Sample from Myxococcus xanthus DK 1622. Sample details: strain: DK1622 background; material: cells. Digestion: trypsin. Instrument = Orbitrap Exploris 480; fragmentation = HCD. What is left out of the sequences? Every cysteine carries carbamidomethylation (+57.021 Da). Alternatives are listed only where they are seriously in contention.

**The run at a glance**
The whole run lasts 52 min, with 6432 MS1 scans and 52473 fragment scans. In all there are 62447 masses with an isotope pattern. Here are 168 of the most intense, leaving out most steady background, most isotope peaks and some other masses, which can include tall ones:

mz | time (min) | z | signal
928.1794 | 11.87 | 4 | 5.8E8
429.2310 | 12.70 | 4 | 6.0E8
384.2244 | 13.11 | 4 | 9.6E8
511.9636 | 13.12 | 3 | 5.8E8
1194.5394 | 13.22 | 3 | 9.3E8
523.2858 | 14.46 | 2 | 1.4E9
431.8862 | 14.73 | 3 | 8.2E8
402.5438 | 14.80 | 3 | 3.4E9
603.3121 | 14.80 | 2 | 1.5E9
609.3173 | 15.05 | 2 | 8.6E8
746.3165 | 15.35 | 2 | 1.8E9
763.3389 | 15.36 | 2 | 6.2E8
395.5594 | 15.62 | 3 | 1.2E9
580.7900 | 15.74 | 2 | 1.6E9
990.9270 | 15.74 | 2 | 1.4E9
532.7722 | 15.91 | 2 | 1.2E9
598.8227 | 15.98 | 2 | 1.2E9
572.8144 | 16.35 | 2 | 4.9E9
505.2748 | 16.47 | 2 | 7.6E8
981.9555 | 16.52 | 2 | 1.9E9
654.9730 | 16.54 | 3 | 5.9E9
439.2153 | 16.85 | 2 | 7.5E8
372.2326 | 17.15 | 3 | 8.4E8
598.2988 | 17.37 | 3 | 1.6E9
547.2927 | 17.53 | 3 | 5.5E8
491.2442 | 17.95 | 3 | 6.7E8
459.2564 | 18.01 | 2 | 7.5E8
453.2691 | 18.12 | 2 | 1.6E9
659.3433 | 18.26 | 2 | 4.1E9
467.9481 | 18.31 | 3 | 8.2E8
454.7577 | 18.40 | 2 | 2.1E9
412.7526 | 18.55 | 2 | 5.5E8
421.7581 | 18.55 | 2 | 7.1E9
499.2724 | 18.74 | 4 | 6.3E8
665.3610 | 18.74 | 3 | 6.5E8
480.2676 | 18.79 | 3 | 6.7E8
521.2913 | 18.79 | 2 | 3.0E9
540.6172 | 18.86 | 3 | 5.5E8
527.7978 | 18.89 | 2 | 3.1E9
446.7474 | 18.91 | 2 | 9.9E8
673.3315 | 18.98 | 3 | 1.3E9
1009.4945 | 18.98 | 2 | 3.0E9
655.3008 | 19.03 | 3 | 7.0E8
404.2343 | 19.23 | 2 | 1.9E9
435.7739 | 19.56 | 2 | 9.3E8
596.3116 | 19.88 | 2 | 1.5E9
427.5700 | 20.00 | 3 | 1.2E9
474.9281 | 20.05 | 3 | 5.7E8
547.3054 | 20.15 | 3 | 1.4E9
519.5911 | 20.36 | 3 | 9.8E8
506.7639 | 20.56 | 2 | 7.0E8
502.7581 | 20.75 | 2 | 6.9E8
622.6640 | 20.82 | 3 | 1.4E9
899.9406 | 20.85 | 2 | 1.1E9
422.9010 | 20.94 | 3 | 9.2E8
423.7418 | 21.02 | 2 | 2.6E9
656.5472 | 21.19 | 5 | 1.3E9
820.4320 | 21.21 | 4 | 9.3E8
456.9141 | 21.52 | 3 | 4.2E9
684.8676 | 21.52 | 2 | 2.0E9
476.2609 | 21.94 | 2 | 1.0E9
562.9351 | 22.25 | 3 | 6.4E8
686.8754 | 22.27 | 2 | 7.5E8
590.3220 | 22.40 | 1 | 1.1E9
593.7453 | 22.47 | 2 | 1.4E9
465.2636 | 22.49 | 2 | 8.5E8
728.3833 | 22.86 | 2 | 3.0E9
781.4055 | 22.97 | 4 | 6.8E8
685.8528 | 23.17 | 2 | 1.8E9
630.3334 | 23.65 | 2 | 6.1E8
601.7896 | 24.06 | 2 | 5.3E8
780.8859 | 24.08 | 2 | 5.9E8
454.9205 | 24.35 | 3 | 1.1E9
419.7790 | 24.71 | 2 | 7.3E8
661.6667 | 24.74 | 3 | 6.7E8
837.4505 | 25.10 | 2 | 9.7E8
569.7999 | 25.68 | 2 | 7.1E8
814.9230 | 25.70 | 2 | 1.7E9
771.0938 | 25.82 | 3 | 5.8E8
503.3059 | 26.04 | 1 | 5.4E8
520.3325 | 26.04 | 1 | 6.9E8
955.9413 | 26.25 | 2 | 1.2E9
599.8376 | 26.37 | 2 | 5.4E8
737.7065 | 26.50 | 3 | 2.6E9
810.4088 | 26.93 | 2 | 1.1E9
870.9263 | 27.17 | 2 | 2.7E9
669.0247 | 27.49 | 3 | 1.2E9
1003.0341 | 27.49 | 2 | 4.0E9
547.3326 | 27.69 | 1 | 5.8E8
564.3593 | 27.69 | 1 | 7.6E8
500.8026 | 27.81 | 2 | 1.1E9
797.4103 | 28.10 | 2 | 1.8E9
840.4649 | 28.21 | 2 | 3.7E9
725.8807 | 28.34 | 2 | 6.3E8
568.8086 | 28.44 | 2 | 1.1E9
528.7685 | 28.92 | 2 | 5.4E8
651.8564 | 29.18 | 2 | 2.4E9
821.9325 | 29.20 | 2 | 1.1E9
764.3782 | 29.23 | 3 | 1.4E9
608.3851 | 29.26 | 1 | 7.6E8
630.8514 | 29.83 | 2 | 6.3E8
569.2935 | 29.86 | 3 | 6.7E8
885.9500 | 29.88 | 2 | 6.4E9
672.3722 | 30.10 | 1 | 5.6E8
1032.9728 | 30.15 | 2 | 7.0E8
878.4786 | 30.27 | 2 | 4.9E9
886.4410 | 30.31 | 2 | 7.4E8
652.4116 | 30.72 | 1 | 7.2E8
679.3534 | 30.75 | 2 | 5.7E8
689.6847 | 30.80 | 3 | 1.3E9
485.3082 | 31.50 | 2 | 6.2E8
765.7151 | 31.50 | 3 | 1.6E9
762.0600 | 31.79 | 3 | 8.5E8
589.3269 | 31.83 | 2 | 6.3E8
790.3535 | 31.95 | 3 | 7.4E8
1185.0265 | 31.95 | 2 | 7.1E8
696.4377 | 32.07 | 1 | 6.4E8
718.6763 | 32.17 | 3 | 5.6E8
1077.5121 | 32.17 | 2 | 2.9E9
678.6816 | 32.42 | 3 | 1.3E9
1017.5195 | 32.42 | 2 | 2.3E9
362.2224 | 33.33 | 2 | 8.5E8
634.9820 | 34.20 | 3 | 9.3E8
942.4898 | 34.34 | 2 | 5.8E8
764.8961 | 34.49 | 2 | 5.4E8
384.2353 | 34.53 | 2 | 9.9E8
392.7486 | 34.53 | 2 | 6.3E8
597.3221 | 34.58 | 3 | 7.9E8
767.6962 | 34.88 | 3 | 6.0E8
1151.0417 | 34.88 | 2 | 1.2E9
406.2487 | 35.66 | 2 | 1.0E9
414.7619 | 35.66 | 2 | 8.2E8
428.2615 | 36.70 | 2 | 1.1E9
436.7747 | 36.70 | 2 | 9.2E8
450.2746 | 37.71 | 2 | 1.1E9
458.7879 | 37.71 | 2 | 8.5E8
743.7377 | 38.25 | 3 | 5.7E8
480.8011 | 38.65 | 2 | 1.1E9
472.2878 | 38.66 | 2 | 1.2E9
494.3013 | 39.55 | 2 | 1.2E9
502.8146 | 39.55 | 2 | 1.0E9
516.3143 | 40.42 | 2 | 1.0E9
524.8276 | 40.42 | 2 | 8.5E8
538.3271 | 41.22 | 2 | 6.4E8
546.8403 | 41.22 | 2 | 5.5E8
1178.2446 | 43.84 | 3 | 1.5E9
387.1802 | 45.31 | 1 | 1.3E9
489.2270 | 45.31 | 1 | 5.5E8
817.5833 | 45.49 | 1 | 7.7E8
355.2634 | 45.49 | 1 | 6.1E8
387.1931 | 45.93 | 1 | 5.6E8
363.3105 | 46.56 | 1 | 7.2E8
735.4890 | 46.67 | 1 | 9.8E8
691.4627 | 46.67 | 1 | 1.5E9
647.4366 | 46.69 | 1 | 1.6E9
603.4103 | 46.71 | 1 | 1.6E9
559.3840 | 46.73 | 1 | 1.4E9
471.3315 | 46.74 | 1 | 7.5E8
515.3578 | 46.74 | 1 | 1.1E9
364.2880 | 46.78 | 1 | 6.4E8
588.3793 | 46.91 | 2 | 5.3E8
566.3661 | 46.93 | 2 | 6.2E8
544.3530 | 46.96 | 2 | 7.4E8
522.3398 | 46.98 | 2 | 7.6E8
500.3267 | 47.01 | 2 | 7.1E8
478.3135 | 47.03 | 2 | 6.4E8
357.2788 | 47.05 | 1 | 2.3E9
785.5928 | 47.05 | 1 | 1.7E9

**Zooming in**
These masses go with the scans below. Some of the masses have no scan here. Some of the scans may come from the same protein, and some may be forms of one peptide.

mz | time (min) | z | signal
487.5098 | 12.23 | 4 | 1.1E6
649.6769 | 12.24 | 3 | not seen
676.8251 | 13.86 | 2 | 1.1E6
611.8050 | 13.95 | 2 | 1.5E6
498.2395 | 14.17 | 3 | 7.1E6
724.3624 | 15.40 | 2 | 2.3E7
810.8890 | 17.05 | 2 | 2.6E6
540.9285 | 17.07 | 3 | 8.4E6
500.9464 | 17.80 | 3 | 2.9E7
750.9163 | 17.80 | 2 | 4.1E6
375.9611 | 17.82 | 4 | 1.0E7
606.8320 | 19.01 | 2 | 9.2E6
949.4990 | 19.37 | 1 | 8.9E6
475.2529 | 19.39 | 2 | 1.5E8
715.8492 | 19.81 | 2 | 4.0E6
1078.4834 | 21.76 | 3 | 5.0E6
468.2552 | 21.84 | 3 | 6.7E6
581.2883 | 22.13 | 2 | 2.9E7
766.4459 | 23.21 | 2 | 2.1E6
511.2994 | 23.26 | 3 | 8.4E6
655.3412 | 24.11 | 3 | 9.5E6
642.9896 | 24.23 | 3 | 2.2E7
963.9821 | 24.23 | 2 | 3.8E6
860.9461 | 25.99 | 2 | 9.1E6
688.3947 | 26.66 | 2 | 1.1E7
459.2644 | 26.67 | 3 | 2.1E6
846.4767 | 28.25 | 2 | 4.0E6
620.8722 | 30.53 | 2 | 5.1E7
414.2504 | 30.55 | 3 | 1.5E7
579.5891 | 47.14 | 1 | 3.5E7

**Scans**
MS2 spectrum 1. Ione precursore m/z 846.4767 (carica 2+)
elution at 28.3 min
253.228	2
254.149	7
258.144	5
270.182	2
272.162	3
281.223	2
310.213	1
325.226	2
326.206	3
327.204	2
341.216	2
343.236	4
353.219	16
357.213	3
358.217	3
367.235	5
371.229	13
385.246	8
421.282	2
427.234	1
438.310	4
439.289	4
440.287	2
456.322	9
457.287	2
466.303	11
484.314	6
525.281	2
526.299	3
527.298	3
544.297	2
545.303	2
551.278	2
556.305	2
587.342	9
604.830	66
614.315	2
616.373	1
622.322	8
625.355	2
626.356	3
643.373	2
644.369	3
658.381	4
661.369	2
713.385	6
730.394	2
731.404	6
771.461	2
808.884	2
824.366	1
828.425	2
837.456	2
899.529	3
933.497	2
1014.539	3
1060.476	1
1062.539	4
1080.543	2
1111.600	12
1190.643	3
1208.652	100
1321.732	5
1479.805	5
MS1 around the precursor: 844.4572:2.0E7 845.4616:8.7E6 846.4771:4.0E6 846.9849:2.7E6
Top hit: LVGTLPPDQLAPTLEK
Certainty: probable, 90%
From: DEAD/DEAH box helicase (MXAN_4864, Q1D2V0)
Fragment ions:
254.149: int. GTL-H2O
258.144: y2-H2O
270.182: b3
272.162: int. GTL
343.236: a4
353.219: b4-H2O
371.229: b4
456.322: a5
466.303: b5-H2O
484.314: b5
556.305: y10^2
587.342: y5
604.830: y11^2
622.322: int. PPDQLA
658.381: y6
661.369: y12^2
731.404: y14-H2O^2
771.461: y7
899.529: y8
1014.539: y9
1111.600: y10
1190.643: y11-H2O
1208.652: y11
1321.732: y12
1479.805: y14

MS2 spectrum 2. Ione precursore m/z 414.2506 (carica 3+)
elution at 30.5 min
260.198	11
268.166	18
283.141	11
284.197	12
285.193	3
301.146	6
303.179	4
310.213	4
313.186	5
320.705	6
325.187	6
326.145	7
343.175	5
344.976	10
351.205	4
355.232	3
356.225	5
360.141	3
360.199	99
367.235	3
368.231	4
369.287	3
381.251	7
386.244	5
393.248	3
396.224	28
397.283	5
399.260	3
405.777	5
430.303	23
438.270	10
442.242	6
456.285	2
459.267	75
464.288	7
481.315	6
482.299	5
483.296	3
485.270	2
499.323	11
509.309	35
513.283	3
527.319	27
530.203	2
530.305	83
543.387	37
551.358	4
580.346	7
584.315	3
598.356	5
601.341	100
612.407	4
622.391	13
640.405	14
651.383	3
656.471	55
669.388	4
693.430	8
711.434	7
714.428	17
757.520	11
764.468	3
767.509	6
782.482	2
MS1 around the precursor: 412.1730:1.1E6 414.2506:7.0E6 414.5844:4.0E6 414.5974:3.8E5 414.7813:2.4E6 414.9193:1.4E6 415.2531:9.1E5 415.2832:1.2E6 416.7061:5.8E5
Top hit: LGAATLLAAVGQR
Certainty: confident, 99%
From: DEAD/DEAH box helicase (MXAN_4864, Q1D2V0)
Fragment ions:
285.193: a4
303.179: y2
313.186: b4
343.175: y3-NH3
355.232: int. LAAV
360.199: y3
396.224: b5-H2O
399.260: int. ATLL
442.242: y4-NH3
459.267: y4
499.323: a6
509.309: b6-H2O
513.283: y5-NH3
527.319: b6
530.305: y5
584.315: y6-NH3
601.341: y6
612.407: a7
622.391: b7-H2O
640.405: b7
693.430: b8-H2O
711.434: b8
714.428: y7
764.468: b9-H2O
782.482: b9

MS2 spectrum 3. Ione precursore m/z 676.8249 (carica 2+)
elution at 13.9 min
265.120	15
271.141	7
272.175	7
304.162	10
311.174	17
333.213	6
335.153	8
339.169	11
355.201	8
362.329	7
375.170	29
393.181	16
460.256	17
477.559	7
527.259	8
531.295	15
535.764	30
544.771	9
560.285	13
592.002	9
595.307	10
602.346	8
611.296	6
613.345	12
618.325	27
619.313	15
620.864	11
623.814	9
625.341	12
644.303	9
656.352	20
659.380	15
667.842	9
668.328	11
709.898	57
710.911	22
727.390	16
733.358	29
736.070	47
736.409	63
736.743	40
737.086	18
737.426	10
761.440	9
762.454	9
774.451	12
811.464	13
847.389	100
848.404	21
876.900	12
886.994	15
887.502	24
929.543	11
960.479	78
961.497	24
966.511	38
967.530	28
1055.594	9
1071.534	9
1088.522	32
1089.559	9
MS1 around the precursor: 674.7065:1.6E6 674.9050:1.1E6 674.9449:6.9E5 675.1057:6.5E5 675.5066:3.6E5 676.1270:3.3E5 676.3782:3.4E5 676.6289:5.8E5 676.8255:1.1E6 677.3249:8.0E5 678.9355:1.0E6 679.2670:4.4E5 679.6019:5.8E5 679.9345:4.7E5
Top hit: YTQLNDSAGVER
Certainty: confident, 99%
From: DEAD/DEAH box helicase (MXAN_4864, Q1D2V0)
Fragment ions:
265.120: b2
304.162: y2
375.170: b3-H2O
393.181: b3
460.256: y4
531.295: y5
535.764: y10-H2O^2
544.771: y10^2
595.307: y11^2
618.325: y6
668.328: precursor-NH3^2
733.358: y7
847.389: y8
960.479: y9
1071.534: y10-NH3
1088.522: y10

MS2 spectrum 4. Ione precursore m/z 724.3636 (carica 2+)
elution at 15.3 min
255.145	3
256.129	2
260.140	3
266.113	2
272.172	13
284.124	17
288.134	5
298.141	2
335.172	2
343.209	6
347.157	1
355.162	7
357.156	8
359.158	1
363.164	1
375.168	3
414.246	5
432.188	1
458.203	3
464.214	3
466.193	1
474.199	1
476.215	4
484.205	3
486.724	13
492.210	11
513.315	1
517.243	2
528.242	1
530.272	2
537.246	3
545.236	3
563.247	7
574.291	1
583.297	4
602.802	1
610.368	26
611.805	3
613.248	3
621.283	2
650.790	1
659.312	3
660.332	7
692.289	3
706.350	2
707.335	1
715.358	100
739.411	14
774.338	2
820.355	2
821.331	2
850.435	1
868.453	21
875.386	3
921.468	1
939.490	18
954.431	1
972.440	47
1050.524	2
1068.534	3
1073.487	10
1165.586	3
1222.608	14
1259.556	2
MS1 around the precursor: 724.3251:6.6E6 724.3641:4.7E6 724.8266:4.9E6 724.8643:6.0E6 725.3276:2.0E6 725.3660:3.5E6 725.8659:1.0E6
Top hit: QPGPEAEEPVAAPR
Certainty: confident, 99%
From: DEAD/DEAH box helicase (MXAN_4864, Q1D2V0)
Fragment ions:
255.145: a3
266.113: b3-NH3
272.172: y2
284.124: int. GPE
298.141: int. PEA
343.209: y3
355.162: int. GPEA
363.164: b4-NH3
414.246: y4
492.210: b5-NH3
513.315: y5
563.247: b6-NH3
574.291: y11-H2O^2
583.297: y11^2
602.802: y12-H2O^2
610.368: y6
611.805: y12^2
660.332: y13^2
692.289: b7-NH3
715.358: precursor-H2O^2
739.411: y7
820.355: b8-H2O
821.331: b8-NH3
850.435: y8-H2O
868.453: y8
939.490: y9
1050.524: y10-H2O
1068.534: y10
1165.586: y11
1222.608: y12
Probably mixed in: STWTPTDESGNPR (2+, m/z 724.33): b3 375.168, b4 476.215, y5 530.272, y6 659.312, y7 774.338, y8 875.386, y9 972.440, y10 1073.487

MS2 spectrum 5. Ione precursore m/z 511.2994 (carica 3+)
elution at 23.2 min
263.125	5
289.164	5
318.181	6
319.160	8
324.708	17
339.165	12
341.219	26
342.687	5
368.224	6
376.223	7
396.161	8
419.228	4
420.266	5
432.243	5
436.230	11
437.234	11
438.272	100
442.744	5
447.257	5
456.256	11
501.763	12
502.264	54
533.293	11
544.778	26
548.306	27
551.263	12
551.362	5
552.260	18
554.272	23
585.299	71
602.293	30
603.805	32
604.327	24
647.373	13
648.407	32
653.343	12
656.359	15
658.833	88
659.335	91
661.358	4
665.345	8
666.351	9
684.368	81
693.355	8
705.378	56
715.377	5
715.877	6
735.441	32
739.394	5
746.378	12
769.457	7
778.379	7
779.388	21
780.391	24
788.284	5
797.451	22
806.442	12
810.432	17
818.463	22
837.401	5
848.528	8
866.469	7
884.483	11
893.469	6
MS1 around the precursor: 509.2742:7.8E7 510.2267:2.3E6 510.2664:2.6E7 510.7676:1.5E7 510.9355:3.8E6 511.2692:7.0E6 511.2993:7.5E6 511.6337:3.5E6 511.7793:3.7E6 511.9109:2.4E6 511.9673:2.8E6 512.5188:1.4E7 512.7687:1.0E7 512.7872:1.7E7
Top hit: REAVEVLSPLPPPK
Certainty: confident, 99%
From: DEAD/DEAH box helicase (MXAN_4864, Q1D2V0)
Fragment ions:
324.708: y6^2
341.219: y3
342.687: b6^2
368.224: y7^2
438.272: y4
442.744: b8^2
456.256: b4
585.299: b5
648.407: y6
666.351: b6-H2O
684.368: b6
735.441: y7
769.457: a7
797.451: b7
848.528: y8
866.469: b8-H2O
884.483: b8
Probably mixed in: DAENWGDVVTATQK (3+, m/z 511.91): y4 447.257, y5 548.306, y6 647.373, b7 788.284

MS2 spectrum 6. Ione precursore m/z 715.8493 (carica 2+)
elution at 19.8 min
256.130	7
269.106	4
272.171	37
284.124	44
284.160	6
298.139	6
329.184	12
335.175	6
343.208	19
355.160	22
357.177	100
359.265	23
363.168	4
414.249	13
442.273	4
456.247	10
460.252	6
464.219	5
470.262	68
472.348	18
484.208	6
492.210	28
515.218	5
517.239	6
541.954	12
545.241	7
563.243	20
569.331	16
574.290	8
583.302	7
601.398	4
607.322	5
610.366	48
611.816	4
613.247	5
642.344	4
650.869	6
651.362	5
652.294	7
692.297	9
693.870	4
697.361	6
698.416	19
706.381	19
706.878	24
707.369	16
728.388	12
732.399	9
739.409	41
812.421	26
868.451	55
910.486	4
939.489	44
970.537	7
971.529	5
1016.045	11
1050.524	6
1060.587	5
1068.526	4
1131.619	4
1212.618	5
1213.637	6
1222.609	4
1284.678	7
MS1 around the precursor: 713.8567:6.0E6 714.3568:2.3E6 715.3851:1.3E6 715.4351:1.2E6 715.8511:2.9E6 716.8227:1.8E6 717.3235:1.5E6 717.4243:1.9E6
Relative to scan 4, the neutral mass is about 17.03 Da lighter. Recurring here: scan 4's y6, y7, y8, y9, y10, y11^2, y12 and y12^2.
Top hit: (-17.03)-QPGPEAEEPVAAPR
Certainty: confident, 99%
From: DEAD/DEAH box helicase (MXAN_4864, Q1D2V0)
Fragment ions:
272.171: y2
284.124: int. GPE
298.139: int. PEA
343.208: y3
355.160: int. GPEA
363.168: b4
414.249: y4
492.210: b5
545.241: b6-H2O
563.243: b6
574.290: y11-H2O^2
583.302: y11^2
610.366: y6
611.816: y12^2
692.297: b7
739.409: y7
868.451: y8
939.489: y9
1050.524: y10-H2O
1068.526: y10
1222.609: y12

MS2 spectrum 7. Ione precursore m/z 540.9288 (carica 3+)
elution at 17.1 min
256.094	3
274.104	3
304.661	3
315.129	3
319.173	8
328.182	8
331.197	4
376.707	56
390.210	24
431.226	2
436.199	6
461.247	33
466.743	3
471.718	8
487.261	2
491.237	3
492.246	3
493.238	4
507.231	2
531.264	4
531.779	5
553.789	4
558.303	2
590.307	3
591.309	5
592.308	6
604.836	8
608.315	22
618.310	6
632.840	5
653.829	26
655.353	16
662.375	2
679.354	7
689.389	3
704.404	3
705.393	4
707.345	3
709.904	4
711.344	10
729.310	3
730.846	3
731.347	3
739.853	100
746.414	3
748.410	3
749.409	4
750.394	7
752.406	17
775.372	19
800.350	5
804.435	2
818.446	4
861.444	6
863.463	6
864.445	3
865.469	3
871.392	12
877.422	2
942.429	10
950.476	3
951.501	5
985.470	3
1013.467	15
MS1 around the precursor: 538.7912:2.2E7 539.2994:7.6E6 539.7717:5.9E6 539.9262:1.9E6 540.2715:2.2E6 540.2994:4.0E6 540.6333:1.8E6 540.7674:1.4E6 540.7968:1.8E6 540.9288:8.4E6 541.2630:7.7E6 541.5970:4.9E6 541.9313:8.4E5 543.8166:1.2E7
Top hit: AAGDAERAEAAFAASGR
Certainty: confident, 99%
From: DEAD/DEAH box helicase (MXAN_4864, Q1D2V0)
Fragment ions:
304.661: y6^2
315.129: b4
319.173: y3
390.210: y4
436.199: b9^2
461.247: y5
471.718: b10^2
507.231: b11^2
553.789: y11^2
590.307: y6-H2O
608.315: y6
618.310: y12^2
653.829: y13^2
679.354: y7
711.344: y14^2
730.846: y15-H2O^2
731.347: y15-NH3^2
739.853: y15^2
750.394: y8
775.372: y16^2
871.392: b9
942.429: b10
950.476: y10
985.470: a11
1013.467: b11

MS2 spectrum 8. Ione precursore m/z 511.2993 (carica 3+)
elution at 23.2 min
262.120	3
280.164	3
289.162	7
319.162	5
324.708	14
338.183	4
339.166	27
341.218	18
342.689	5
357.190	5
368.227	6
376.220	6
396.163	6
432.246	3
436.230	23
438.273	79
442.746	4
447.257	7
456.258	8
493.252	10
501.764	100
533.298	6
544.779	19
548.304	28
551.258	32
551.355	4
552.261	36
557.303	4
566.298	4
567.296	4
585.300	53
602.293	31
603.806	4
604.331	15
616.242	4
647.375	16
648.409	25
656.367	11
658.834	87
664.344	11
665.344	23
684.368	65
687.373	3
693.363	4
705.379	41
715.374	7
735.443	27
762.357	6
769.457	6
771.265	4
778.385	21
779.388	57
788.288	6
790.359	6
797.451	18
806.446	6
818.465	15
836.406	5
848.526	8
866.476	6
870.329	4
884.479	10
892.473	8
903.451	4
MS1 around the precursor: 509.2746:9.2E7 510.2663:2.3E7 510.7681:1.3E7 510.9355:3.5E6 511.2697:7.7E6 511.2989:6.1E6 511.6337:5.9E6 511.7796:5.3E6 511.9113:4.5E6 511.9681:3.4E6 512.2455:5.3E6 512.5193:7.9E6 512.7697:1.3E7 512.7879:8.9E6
Same precursor as scan 5 and at about the same time. Shared peaks include scan 5's b8^2, y3, y4, y6, y6^2, y7, y7^2 and y8.
Top hit: REAVEVLSPLPPPK
Certainty: confident, 99%
From: DEAD/DEAH box helicase (MXAN_4864, Q1D2V0)
Fragment ions:
324.708: y6^2
341.218: y3
342.689: b6^2
357.190: b3
368.227: y7^2
438.273: y4
442.746: b8^2
456.258: b4
551.355: y5
557.303: a5
567.296: b5-H2O
585.300: b5
648.409: y6
684.368: b6
735.443: y7
769.457: a7
797.451: b7
848.526: y8
866.476: b8-H2O
884.479: b8
Probably mixed in: DAENWGDVVTATQK (3+, m/z 511.91): y3 376.220, y4 447.257, y5 548.304, b5 616.242, y6 647.375, b7 788.288

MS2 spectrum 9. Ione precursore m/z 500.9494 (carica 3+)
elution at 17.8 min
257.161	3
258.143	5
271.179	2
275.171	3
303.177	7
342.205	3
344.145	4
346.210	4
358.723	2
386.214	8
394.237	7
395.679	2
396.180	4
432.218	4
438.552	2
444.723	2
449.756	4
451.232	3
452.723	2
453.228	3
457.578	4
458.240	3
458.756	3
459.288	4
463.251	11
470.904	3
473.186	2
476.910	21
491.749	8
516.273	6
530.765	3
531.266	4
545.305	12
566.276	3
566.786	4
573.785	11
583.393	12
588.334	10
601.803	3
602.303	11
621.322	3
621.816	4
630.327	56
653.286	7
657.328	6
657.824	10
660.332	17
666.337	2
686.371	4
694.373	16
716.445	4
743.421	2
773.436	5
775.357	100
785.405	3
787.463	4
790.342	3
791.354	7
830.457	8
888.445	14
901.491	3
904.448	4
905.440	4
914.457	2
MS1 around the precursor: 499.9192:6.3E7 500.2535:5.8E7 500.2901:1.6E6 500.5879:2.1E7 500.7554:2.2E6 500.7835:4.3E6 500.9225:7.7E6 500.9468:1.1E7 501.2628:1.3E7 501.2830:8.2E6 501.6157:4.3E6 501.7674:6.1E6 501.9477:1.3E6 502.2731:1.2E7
Top hit: LKLDDEAKELAQK
Certainty: confident, 99%
From: DEAD/DEAH box helicase (MXAN_4864, Q1D2V0)
Fragment ions:
257.161: y2-H2O
258.143: y2-NH3
275.171: y2
344.145: int. LDD
346.210: y3
358.723: y6^2
394.237: y7^2
449.756: y8-H2O^2
458.756: y8^2
459.288: y4
463.251: y12^3
473.186: int. LDDE
516.273: y9^2
573.785: y10^2
588.334: y5
621.322: y11-H2O^2
621.816: y11-NH3^2
630.327: y11^2
694.373: y12^2
785.405: b7
787.463: y7

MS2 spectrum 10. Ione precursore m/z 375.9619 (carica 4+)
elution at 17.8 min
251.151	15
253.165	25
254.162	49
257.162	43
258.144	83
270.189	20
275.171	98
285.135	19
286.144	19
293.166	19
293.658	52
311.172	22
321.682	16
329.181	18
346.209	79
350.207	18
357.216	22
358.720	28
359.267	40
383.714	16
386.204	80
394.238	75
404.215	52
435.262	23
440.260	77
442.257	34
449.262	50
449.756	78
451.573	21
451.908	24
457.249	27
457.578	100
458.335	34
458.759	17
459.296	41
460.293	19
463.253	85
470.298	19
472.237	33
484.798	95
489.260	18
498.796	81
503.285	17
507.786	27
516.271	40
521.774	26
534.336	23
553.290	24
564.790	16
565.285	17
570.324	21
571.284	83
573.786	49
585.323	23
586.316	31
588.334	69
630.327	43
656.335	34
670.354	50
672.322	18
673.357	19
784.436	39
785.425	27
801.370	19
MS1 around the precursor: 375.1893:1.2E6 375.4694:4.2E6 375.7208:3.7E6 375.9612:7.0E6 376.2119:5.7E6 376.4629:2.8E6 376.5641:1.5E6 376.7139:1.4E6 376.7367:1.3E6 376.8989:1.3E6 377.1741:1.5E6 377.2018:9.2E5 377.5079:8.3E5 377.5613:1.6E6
The same neutral mass as scan 9, in a different charge state and at about the same time. The peaks in common include scan 9's y5, y6^2, y7^2, y8^2, y9^2, y10^2, y11^2 and y12^3.
Top hit: LKLDDEAKELAQK
Certainty: confident, 99%
From: DEAD/DEAH box helicase (MXAN_4864, Q1D2V0)
Fragment ions:
257.162: y2-H2O
258.144: y2-NH3
275.171: y2
293.166: b5^2
329.181: y3-NH3
346.209: y3
350.207: y6-NH3^2
357.216: int. KLD
358.720: y6^2
394.238: y7^2
449.756: y8-H2O^2
457.249: b8^2
458.759: y8^2
459.296: y4
463.253: y12^3
470.298: b4
472.237: int. KLDD
516.271: y9^2
521.774: b9^2
570.324: y5-H2O
573.786: y10^2
585.323: b5
588.334: y5
630.327: y11^2

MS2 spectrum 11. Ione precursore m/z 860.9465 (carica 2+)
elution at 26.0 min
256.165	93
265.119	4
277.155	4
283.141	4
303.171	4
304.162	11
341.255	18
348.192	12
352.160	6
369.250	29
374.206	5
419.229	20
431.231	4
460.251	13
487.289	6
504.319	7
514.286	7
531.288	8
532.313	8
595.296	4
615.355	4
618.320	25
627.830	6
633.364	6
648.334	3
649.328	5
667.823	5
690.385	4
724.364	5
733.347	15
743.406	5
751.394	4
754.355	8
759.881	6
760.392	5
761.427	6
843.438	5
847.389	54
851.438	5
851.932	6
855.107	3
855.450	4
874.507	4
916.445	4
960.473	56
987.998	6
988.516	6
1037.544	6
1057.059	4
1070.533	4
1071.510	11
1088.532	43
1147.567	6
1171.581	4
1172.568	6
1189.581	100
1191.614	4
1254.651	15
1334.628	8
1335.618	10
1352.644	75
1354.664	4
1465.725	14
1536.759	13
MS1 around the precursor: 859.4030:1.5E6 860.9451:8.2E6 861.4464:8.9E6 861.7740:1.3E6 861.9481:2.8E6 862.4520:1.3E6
Compared with scan 3, this peptide measures about 368.24 Da heavier. Recurring here: scan 3's y4, y5, y6, y7, y8, y9, y10 and y11^2. Shifted by that mass: that scan's b2 to 633.364 (b6 here).
Top hit: AIALYTQLNDSAGVER
Certainty: confident, 99%
From: DEAD/DEAH box helicase (MXAN_4864, Q1D2V0)
Fragment ions:
256.165: b3
265.119: int. YT
277.155: int. LY
304.162: y2
341.255: a4
348.192: int. ALY
369.250: b4
460.251: y4
504.319: a5
531.288: y5
532.313: b5
595.296: y11^2
615.355: b6-H2O
618.320: y6
633.364: b6
667.823: y12-H2O^2
724.364: y13-H2O^2
733.347: y7
743.406: b7-H2O
759.881: y14-H2O^2
847.389: y8
874.507: b8
960.473: y9
1071.510: y10-NH3
1088.532: y10
1189.581: y11
1334.628: y12-H2O
1335.618: y12-NH3
1352.644: y12
1465.725: y13
1536.759: y14

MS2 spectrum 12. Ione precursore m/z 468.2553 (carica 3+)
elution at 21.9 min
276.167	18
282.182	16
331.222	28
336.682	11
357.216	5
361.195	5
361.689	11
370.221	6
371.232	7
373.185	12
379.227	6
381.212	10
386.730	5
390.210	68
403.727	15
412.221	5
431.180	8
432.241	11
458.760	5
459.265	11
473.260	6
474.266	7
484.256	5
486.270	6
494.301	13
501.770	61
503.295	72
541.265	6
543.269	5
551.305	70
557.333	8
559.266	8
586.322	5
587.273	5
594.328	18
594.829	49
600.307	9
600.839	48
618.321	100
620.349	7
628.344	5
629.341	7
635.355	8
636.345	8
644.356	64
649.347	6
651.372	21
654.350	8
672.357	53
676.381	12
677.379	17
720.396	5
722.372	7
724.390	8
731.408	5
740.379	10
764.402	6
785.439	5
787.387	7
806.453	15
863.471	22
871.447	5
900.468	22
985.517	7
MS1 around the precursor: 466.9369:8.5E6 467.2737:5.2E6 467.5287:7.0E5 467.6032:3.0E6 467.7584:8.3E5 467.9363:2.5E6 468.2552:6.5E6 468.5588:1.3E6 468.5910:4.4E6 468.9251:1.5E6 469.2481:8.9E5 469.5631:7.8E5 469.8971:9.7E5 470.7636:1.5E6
Top hit: LKSLDDLDLNTR
Certainty: confident, 99%
From: DEAD/DEAH box helicase (MXAN_4864, Q1D2V0)
Fragment ions:
276.167: y2
336.682: b6^2
373.185: y3-NH3
390.210: y3
431.180: int. SLDD
486.270: y4-NH3
503.295: y4
557.333: b5
600.307: y5-H2O
618.321: y5
654.350: b6-H2O
672.357: b6
731.408: y6
785.439: b7
900.468: b8

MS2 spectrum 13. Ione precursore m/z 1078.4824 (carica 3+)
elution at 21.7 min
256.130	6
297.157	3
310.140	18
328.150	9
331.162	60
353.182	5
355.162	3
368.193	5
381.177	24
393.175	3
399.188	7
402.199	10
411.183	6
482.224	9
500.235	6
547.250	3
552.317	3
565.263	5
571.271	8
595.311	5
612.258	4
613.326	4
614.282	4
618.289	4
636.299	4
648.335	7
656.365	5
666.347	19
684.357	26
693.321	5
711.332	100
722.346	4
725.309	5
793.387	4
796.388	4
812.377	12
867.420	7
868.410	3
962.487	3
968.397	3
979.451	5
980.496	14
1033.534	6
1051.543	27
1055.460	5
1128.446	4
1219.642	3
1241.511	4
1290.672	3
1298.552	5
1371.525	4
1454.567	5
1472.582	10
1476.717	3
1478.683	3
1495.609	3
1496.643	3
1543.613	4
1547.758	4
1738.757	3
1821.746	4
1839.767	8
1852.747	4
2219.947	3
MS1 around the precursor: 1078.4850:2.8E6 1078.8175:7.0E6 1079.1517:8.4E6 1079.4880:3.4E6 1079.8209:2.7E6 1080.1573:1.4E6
Top hit: ALPETTAPAQAPAADAADGSEGGEGGETPPDAPSAG
Certainty: probable, 90%
From: DEAD/DEAH box helicase (MXAN_4864, Q1D2V0)
Fragment ions:
256.130: int. APS
297.157: int. PAQ
310.140: int. PPD
328.150: int. PET
331.162: y4
355.162: int. PAAD
368.193: int. APAQ
381.177: int. PPDA
402.199: y5
500.235: int. PETTA
565.263: int. PPDAPS
595.311: b6-H2O
613.326: b6
614.282: y7
656.365: a7
666.347: b7-H2O
684.357: b7
693.321: y8-H2O
711.332: y8
812.377: y9
962.487: b10-H2O
980.496: b10
1033.534: b11-H2O
1051.543: b11
1055.460: y12
1219.642: b13
1241.511: y14
1290.672: b14
1298.552: y15
1476.717: b16
1496.643: y17-H2O
1547.758: b17

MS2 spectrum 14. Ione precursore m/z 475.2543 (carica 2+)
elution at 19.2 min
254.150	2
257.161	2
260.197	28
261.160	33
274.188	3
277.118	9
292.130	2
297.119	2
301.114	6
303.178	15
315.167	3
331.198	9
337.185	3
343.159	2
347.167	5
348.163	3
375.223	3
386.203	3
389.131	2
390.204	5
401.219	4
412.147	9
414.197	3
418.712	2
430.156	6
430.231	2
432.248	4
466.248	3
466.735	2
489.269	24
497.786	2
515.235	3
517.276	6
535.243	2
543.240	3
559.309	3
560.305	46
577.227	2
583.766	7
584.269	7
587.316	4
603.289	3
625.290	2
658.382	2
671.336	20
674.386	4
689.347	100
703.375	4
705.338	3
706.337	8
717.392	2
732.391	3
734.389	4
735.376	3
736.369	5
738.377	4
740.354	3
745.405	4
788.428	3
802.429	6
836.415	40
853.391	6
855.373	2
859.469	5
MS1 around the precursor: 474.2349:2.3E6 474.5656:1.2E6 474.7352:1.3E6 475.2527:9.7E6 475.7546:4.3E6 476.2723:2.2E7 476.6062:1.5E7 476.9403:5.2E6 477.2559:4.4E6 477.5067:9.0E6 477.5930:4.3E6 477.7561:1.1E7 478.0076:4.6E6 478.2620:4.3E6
Top hit: LFEAGGDLK
Certainty: confident, 99%
From: DEAD/DEAH box helicase (MXAN_4864, Q1D2V0)
Fragment ions:
260.197: y2
261.160: b2
277.118: int. FE
301.114: int. AGGD
343.159: int. GGDL
375.223: y3
390.204: b3
418.712: y8^2
432.248: y4
466.248: precursor-H2O^2
489.269: y5
560.305: y6
671.336: y7-H2O
689.347: y7
836.415: y8
Probably mixed in: FGSVLDPSK (2+, m/z 475.25): b3 292.130, y3 331.198, y5 559.309, y6 658.382, y8 802.429

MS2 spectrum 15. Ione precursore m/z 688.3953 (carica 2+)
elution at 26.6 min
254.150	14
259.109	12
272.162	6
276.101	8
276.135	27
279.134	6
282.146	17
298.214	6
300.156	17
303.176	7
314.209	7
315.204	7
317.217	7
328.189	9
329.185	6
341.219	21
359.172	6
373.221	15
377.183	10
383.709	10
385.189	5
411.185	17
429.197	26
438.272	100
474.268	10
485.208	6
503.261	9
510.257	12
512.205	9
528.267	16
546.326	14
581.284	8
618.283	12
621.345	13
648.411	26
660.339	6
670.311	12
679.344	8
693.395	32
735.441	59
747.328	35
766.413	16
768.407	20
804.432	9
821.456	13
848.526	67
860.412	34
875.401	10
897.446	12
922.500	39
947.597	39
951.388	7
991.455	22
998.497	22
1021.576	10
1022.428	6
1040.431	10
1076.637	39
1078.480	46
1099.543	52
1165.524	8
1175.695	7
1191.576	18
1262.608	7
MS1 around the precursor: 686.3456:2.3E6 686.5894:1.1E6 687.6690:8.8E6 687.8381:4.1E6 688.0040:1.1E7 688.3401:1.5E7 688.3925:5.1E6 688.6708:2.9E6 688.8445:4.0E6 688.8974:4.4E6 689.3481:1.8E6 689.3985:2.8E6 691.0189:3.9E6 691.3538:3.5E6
Compared with scan 8, this peptide measures about 156.10 Da lighter. Shared peaks include that scan's y3, y4, y6, y7 and y8. Moved by the same mass: scan 8's b4 to 300.156 (b3 here), b5 to 429.197 (b4 here), b6 to 528.267 (b5 here).
Top hit: EAVEVLSPLPPPK
Certainty: confident, 99%
From: DEAD/DEAH box helicase (MXAN_4864, Q1D2V0)
Fragment ions:
272.162: a3
282.146: b3-H2O
300.156: b3
328.189: int. VEV
341.219: y3
411.185: b4-H2O
429.197: b4
438.272: y4
510.257: b5-H2O
528.267: b5
648.411: y6
735.441: y7
848.526: y8
947.597: y9
1076.637: y10
Probably mixed in: YGYQTGPDSAVTQFTQVAK (3+, m/z 687.67): y3 317.217, y5 546.326, y6 693.395, y7 821.456, y8 922.500, y9 1021.576, b10 1040.431

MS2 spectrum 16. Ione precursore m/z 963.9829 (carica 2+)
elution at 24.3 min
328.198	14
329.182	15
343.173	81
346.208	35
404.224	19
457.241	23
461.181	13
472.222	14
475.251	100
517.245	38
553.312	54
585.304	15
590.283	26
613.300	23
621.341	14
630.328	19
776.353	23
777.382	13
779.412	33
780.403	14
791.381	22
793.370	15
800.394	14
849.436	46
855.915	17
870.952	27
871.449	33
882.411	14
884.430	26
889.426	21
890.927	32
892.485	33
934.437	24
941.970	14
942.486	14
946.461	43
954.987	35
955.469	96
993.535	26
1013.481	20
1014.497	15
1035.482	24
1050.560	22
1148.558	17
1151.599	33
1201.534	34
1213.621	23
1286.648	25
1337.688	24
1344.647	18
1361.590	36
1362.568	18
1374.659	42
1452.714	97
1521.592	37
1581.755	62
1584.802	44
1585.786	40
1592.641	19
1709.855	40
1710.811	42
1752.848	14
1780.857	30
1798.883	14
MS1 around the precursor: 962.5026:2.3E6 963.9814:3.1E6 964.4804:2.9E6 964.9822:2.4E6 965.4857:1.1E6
Top hit: GERPLPELTGTWDEQAK
Certainty: confident, 99%
From: DEAD/DEAH box helicase (MXAN_4864, Q1D2V0)
Fragment ions:
328.198: y3-H2O
329.182: y3-NH3
343.173: b3
346.208: y3
457.241: y4-H2O
475.251: y4
553.312: b5
590.283: y5
776.353: y6
779.412: b7
791.381: b14^2
870.952: y15^2
871.449: y15^2 M+1
882.411: b16-NH3^2
890.927: b16^2
892.485: b8
934.437: y8
954.987: precursor-H2O^2
955.469: precursor-NH3^2
993.535: b9
1035.482: y9
1050.560: b10
1148.558: y10
1151.599: b11
1337.688: b12
1374.659: y12
1452.714: b13
1581.755: b14
1584.802: y14
1752.848: a16
1780.857: b16

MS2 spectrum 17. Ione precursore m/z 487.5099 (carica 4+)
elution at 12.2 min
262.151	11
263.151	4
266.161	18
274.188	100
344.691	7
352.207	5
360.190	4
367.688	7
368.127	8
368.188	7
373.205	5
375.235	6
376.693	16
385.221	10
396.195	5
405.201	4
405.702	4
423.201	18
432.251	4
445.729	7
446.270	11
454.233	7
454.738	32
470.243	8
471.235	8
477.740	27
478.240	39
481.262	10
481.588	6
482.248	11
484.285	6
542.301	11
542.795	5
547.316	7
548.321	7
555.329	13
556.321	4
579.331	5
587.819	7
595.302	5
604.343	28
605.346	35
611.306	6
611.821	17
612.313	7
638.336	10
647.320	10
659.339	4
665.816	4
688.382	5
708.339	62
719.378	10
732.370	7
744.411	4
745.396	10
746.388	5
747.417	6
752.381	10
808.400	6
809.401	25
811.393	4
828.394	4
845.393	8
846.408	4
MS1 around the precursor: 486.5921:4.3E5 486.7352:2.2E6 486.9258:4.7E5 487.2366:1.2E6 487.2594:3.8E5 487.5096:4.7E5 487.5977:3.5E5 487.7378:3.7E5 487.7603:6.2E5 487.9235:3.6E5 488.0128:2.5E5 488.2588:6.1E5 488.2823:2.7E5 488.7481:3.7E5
Top hit: KANAVAVEESKTPPYSQK
Certainty: probable, 90%
From: Uncharacterized protein (MXAN_1708, Q1DBL4)
Fragment ions:
360.190: y6^2
368.188: b4-NH3
385.221: b4
484.285: b5
555.329: b6
647.320: y11^2
719.378: y6
732.370: y13^2
Probably mixed in: YGM(+15.99)GTAISR (2+, m/z 486.23): y2 262.151, b3 368.127, y3 375.235, y4 446.270, y5 547.316, y6 604.343, y8 808.400

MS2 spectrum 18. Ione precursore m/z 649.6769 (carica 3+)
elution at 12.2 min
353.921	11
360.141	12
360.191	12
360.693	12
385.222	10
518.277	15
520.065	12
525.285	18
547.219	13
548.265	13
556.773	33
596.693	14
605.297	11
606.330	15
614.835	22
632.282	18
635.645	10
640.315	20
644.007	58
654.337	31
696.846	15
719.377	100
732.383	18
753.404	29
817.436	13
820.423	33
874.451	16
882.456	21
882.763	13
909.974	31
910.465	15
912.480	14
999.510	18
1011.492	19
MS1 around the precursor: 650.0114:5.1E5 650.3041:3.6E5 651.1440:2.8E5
Same neutral mass as scan 17, in a different charge state and at about the same time. Shared peaks include scan 17's b4, y6, y6^2 and y13^2.
Top hit: KANAVAVEESKTPPYSQK
Certainty: confident, 99%
From: Uncharacterized protein (MXAN_1708, Q1DBL4)
Fragment ions:
360.191: y6^2
385.222: b4
518.277: y9^2
605.297: y5-NH3
614.835: b12^2
644.007: precursor-NH3^3
696.846: y12^2
719.377: y6
732.383: y13^2
817.436: y15^2
820.423: y7
874.451: y16^2
909.974: y17^2
912.480: b9
999.510: b10

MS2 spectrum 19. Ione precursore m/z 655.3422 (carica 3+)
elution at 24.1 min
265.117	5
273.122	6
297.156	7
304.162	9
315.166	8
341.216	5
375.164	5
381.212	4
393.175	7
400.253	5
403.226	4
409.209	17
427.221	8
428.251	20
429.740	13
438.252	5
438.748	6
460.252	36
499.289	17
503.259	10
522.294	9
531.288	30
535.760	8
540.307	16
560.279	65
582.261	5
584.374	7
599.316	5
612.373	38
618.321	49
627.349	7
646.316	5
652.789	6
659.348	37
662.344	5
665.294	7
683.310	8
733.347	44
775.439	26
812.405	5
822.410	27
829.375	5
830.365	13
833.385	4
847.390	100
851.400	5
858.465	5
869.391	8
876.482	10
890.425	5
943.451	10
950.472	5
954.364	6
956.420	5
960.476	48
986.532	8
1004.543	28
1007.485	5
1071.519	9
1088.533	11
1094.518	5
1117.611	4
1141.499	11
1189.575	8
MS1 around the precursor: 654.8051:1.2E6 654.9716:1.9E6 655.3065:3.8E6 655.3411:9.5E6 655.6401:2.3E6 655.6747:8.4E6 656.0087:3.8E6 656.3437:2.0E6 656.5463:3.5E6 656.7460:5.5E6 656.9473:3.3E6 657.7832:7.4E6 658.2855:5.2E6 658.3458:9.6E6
Compared with scan 11, this peptide measures about 243.13 Da heavier. Recurring here: scan 11's y4, y5, y6, y7, y8, y9, y10 and y11. Shifted by that mass: scan 11's b3 to 499.289 (b5 here), b4 to 612.373 (b6 here), b5 to 775.439 (b7 here), b6 to 876.482 (b8 here).
Top hit: DKAIALYTQLNDSAGVER
Certainty: confident, 99%
From: DEAD/DEAH box helicase (MXAN_4864, Q1D2V0)
Fragment ions:
265.117: int. YT
297.156: b3-H2O
304.162: y2
315.166: b3
375.164: int. YTQ-H2O
393.175: int. YTQ
400.253: a4
403.226: y3
428.251: b4
429.740: b8-H2O^2
438.748: b8^2
460.252: y4
499.289: b5
531.288: y5
535.760: y10-H2O^2
584.374: a6
612.373: b6
618.321: y6
733.347: y7
775.439: b7
822.410: b16-NH3^2
829.375: y8-H2O
830.365: y8-NH3
847.390: y8
858.465: b8-H2O
876.482: b8
943.451: y9-NH3
960.476: y9
986.532: b9-H2O
1004.543: b9
1088.533: y10
1189.575: y11
Probably mixed in: NAHSATTWSGQYVGGAEAR (3+, m/z 654.97): y5 503.259, y6 560.279, b6 582.261, y7 659.348, b7 683.310, b8 869.391, y9 950.472, b9 956.420, y10 1007.485, y11 1094.518, b11 1141.499

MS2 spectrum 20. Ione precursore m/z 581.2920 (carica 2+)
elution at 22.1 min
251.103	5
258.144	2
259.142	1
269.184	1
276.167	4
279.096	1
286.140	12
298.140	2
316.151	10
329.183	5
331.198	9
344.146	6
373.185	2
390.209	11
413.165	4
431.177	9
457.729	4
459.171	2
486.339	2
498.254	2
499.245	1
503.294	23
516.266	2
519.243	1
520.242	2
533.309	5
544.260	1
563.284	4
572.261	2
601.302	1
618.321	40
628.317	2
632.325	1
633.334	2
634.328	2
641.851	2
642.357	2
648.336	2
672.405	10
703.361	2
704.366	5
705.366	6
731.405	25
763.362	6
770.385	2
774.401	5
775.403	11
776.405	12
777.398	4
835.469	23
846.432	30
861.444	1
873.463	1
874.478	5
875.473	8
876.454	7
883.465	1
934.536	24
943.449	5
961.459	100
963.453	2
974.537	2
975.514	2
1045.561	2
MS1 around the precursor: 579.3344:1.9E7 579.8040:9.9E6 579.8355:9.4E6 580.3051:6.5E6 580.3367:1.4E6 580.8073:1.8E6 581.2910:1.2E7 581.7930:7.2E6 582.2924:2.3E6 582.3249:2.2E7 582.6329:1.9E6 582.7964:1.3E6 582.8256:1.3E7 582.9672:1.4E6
Compared with scan 12, this peptide measures about 241.17 Da lighter. The peaks in common include that scan's y2, y3, y4, y5 and y6. Moved by the same mass: scan 12's b5 to 316.151 (b3 here), b6 to 431.177 (b4 here), b7 to 544.260 (b5 here).
Top hit: SLDDLDLNTR
Certainty: confident, 99%
From: DEAD/DEAH box helicase (MXAN_4864, Q1D2V0)
Fragment ions:
259.142: y2-NH3
276.167: y2
298.140: b3-H2O
316.151: b3
329.183: int. LNT
344.146: int. LDD
373.185: y3-NH3
390.209: y3
413.165: b4-H2O
431.177: b4
459.171: int. DDLD
503.294: y4
516.266: a5
544.260: b5
618.321: y5
731.405: y6
846.432: y7
943.449: y8-H2O
961.459: y8
Probably mixed in: ADVVAALEGGEK (2+, m/z 579.80): b3 286.140, y5 519.243, y6 632.325, y7 703.361, y8 774.401, y9 873.463

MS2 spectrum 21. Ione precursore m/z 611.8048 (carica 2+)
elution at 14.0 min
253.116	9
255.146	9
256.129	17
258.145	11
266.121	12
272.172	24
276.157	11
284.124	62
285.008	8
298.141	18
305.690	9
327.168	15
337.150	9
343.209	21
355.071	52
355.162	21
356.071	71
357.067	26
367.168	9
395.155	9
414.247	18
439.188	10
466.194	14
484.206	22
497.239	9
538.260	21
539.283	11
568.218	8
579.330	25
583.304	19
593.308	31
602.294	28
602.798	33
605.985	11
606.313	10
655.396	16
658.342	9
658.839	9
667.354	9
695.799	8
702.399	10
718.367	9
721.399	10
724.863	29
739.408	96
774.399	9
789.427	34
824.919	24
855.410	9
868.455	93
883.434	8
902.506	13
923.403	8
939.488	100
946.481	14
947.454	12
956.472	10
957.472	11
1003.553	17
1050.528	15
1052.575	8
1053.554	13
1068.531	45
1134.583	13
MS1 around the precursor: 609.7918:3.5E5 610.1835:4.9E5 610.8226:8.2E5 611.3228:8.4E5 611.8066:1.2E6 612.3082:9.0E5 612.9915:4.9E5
Compared with scan 4, the neutral mass is about 225.12 Da lighter. Shared peaks include scan 4's y2, y3, y4, y7, y8, y9, y10 and y11^2.
Top hit: GPEAEEPVAAPR
Certainty: confident, 99%
From: DEAD/DEAH box helicase (MXAN_4864, Q1D2V0)
Fragment ions:
255.146: y2-NH3
256.129: a3
272.172: y2
284.124: b3
298.141: int. PEA
305.690: y6^2
327.168: a4
337.150: b4-H2O
343.209: y3
355.162: b4
414.247: y4
466.194: b5-H2O
484.206: b5
583.304: y11^2
602.798: precursor-H2O^2
721.399: y7-H2O
739.408: y7
868.455: y8
939.488: y9
1050.528: y10-H2O
1068.531: y10

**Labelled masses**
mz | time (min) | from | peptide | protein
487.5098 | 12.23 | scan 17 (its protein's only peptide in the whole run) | KANAVAVEESKTPPYSQK | Uncharacterized protein (Q1DBL4) (rests on one peptide)
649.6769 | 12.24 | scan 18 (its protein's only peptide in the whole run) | KANAVAVEESKTPPYSQK | Uncharacterized protein (Q1DBL4) (rests on one peptide)
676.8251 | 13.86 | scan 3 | YTQLNDSAGVER | DEAD/DEAH box helicase (Q1D2V0)
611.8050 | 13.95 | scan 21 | GPEAEEPVAAPR | DEAD/DEAH box helicase (Q1D2V0)
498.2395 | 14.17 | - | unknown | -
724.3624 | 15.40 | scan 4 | QPGPEAEEPVAAPR | DEAD/DEAH box helicase (Q1D2V0)
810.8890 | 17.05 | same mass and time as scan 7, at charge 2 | AAGDAERAEAAFAASGR | DEAD/DEAH box helicase (Q1D2V0)
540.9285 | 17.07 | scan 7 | AAGDAERAEAAFAASGR | DEAD/DEAH box helicase (Q1D2V0)
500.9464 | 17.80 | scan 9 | LKLDDEAKELAQK | DEAD/DEAH box helicase (Q1D2V0)
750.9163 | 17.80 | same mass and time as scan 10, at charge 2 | LKLDDEAKELAQK | DEAD/DEAH box helicase (Q1D2V0)
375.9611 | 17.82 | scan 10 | LKLDDEAKELAQK | DEAD/DEAH box helicase (Q1D2V0)
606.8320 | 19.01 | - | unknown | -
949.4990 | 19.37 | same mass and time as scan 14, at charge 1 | LFEAGGDLK | DEAD/DEAH box helicase (Q1D2V0)
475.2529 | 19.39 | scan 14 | LFEAGGDLK | DEAD/DEAH box helicase (Q1D2V0)
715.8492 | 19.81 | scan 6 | (-17.03)-QPGPEAEEPVAAPR | DEAD/DEAH box helicase (Q1D2V0)
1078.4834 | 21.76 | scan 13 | ALPETTAPAQAPAADAADGSEGGEGGETPPDAPSAG | DEAD/DEAH box helicase (Q1D2V0)
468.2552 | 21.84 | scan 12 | LKSLDDLDLNTR | DEAD/DEAH box helicase (Q1D2V0)
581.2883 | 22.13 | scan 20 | SLDDLDLNTR | DEAD/DEAH box helicase (Q1D2V0)
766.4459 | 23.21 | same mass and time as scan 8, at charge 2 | REAVEVLSPLPPPK | DEAD/DEAH box helicase (Q1D2V0)
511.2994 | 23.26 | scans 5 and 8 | REAVEVLSPLPPPK | DEAD/DEAH box helicase (Q1D2V0)
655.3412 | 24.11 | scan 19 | DKAIALYTQLNDSAGVER | DEAD/DEAH box helicase (Q1D2V0)
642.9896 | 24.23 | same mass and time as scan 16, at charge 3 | GERPLPELTGTWDEQAK | DEAD/DEAH box helicase (Q1D2V0)
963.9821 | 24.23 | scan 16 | GERPLPELTGTWDEQAK | DEAD/DEAH box helicase (Q1D2V0)
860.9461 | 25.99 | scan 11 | AIALYTQLNDSAGVER | DEAD/DEAH box helicase (Q1D2V0)
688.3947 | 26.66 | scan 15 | EAVEVLSPLPPPK | DEAD/DEAH box helicase (Q1D2V0)
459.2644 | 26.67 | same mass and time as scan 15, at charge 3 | EAVEVLSPLPPPK | DEAD/DEAH box helicase (Q1D2V0)
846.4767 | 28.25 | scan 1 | LVGTLPPDQLAPTLEK | DEAD/DEAH box helicase (Q1D2V0)
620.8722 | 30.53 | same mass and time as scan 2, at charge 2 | LGAATLLAAVGQR | DEAD/DEAH box helicase (Q1D2V0)
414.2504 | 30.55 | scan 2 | LGAATLLAAVGQR | DEAD/DEAH box helicase (Q1D2V0)
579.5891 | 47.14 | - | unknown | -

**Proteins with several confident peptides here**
- Scans 1, 2, 3, 4, 5, 6, 7, 8, 9, 10, 11, 12, 13, 14, 15, 16, 19, 20 and 21: 16 peptides of DEAD/DEAH box helicase (MXAN_4864, Q1D2V0). These scans cover residues 104-115, 214-244, 300-316, 343-351, 369-384, 461-487, 495-507, 571-588 and 591-626 of its 626 residues.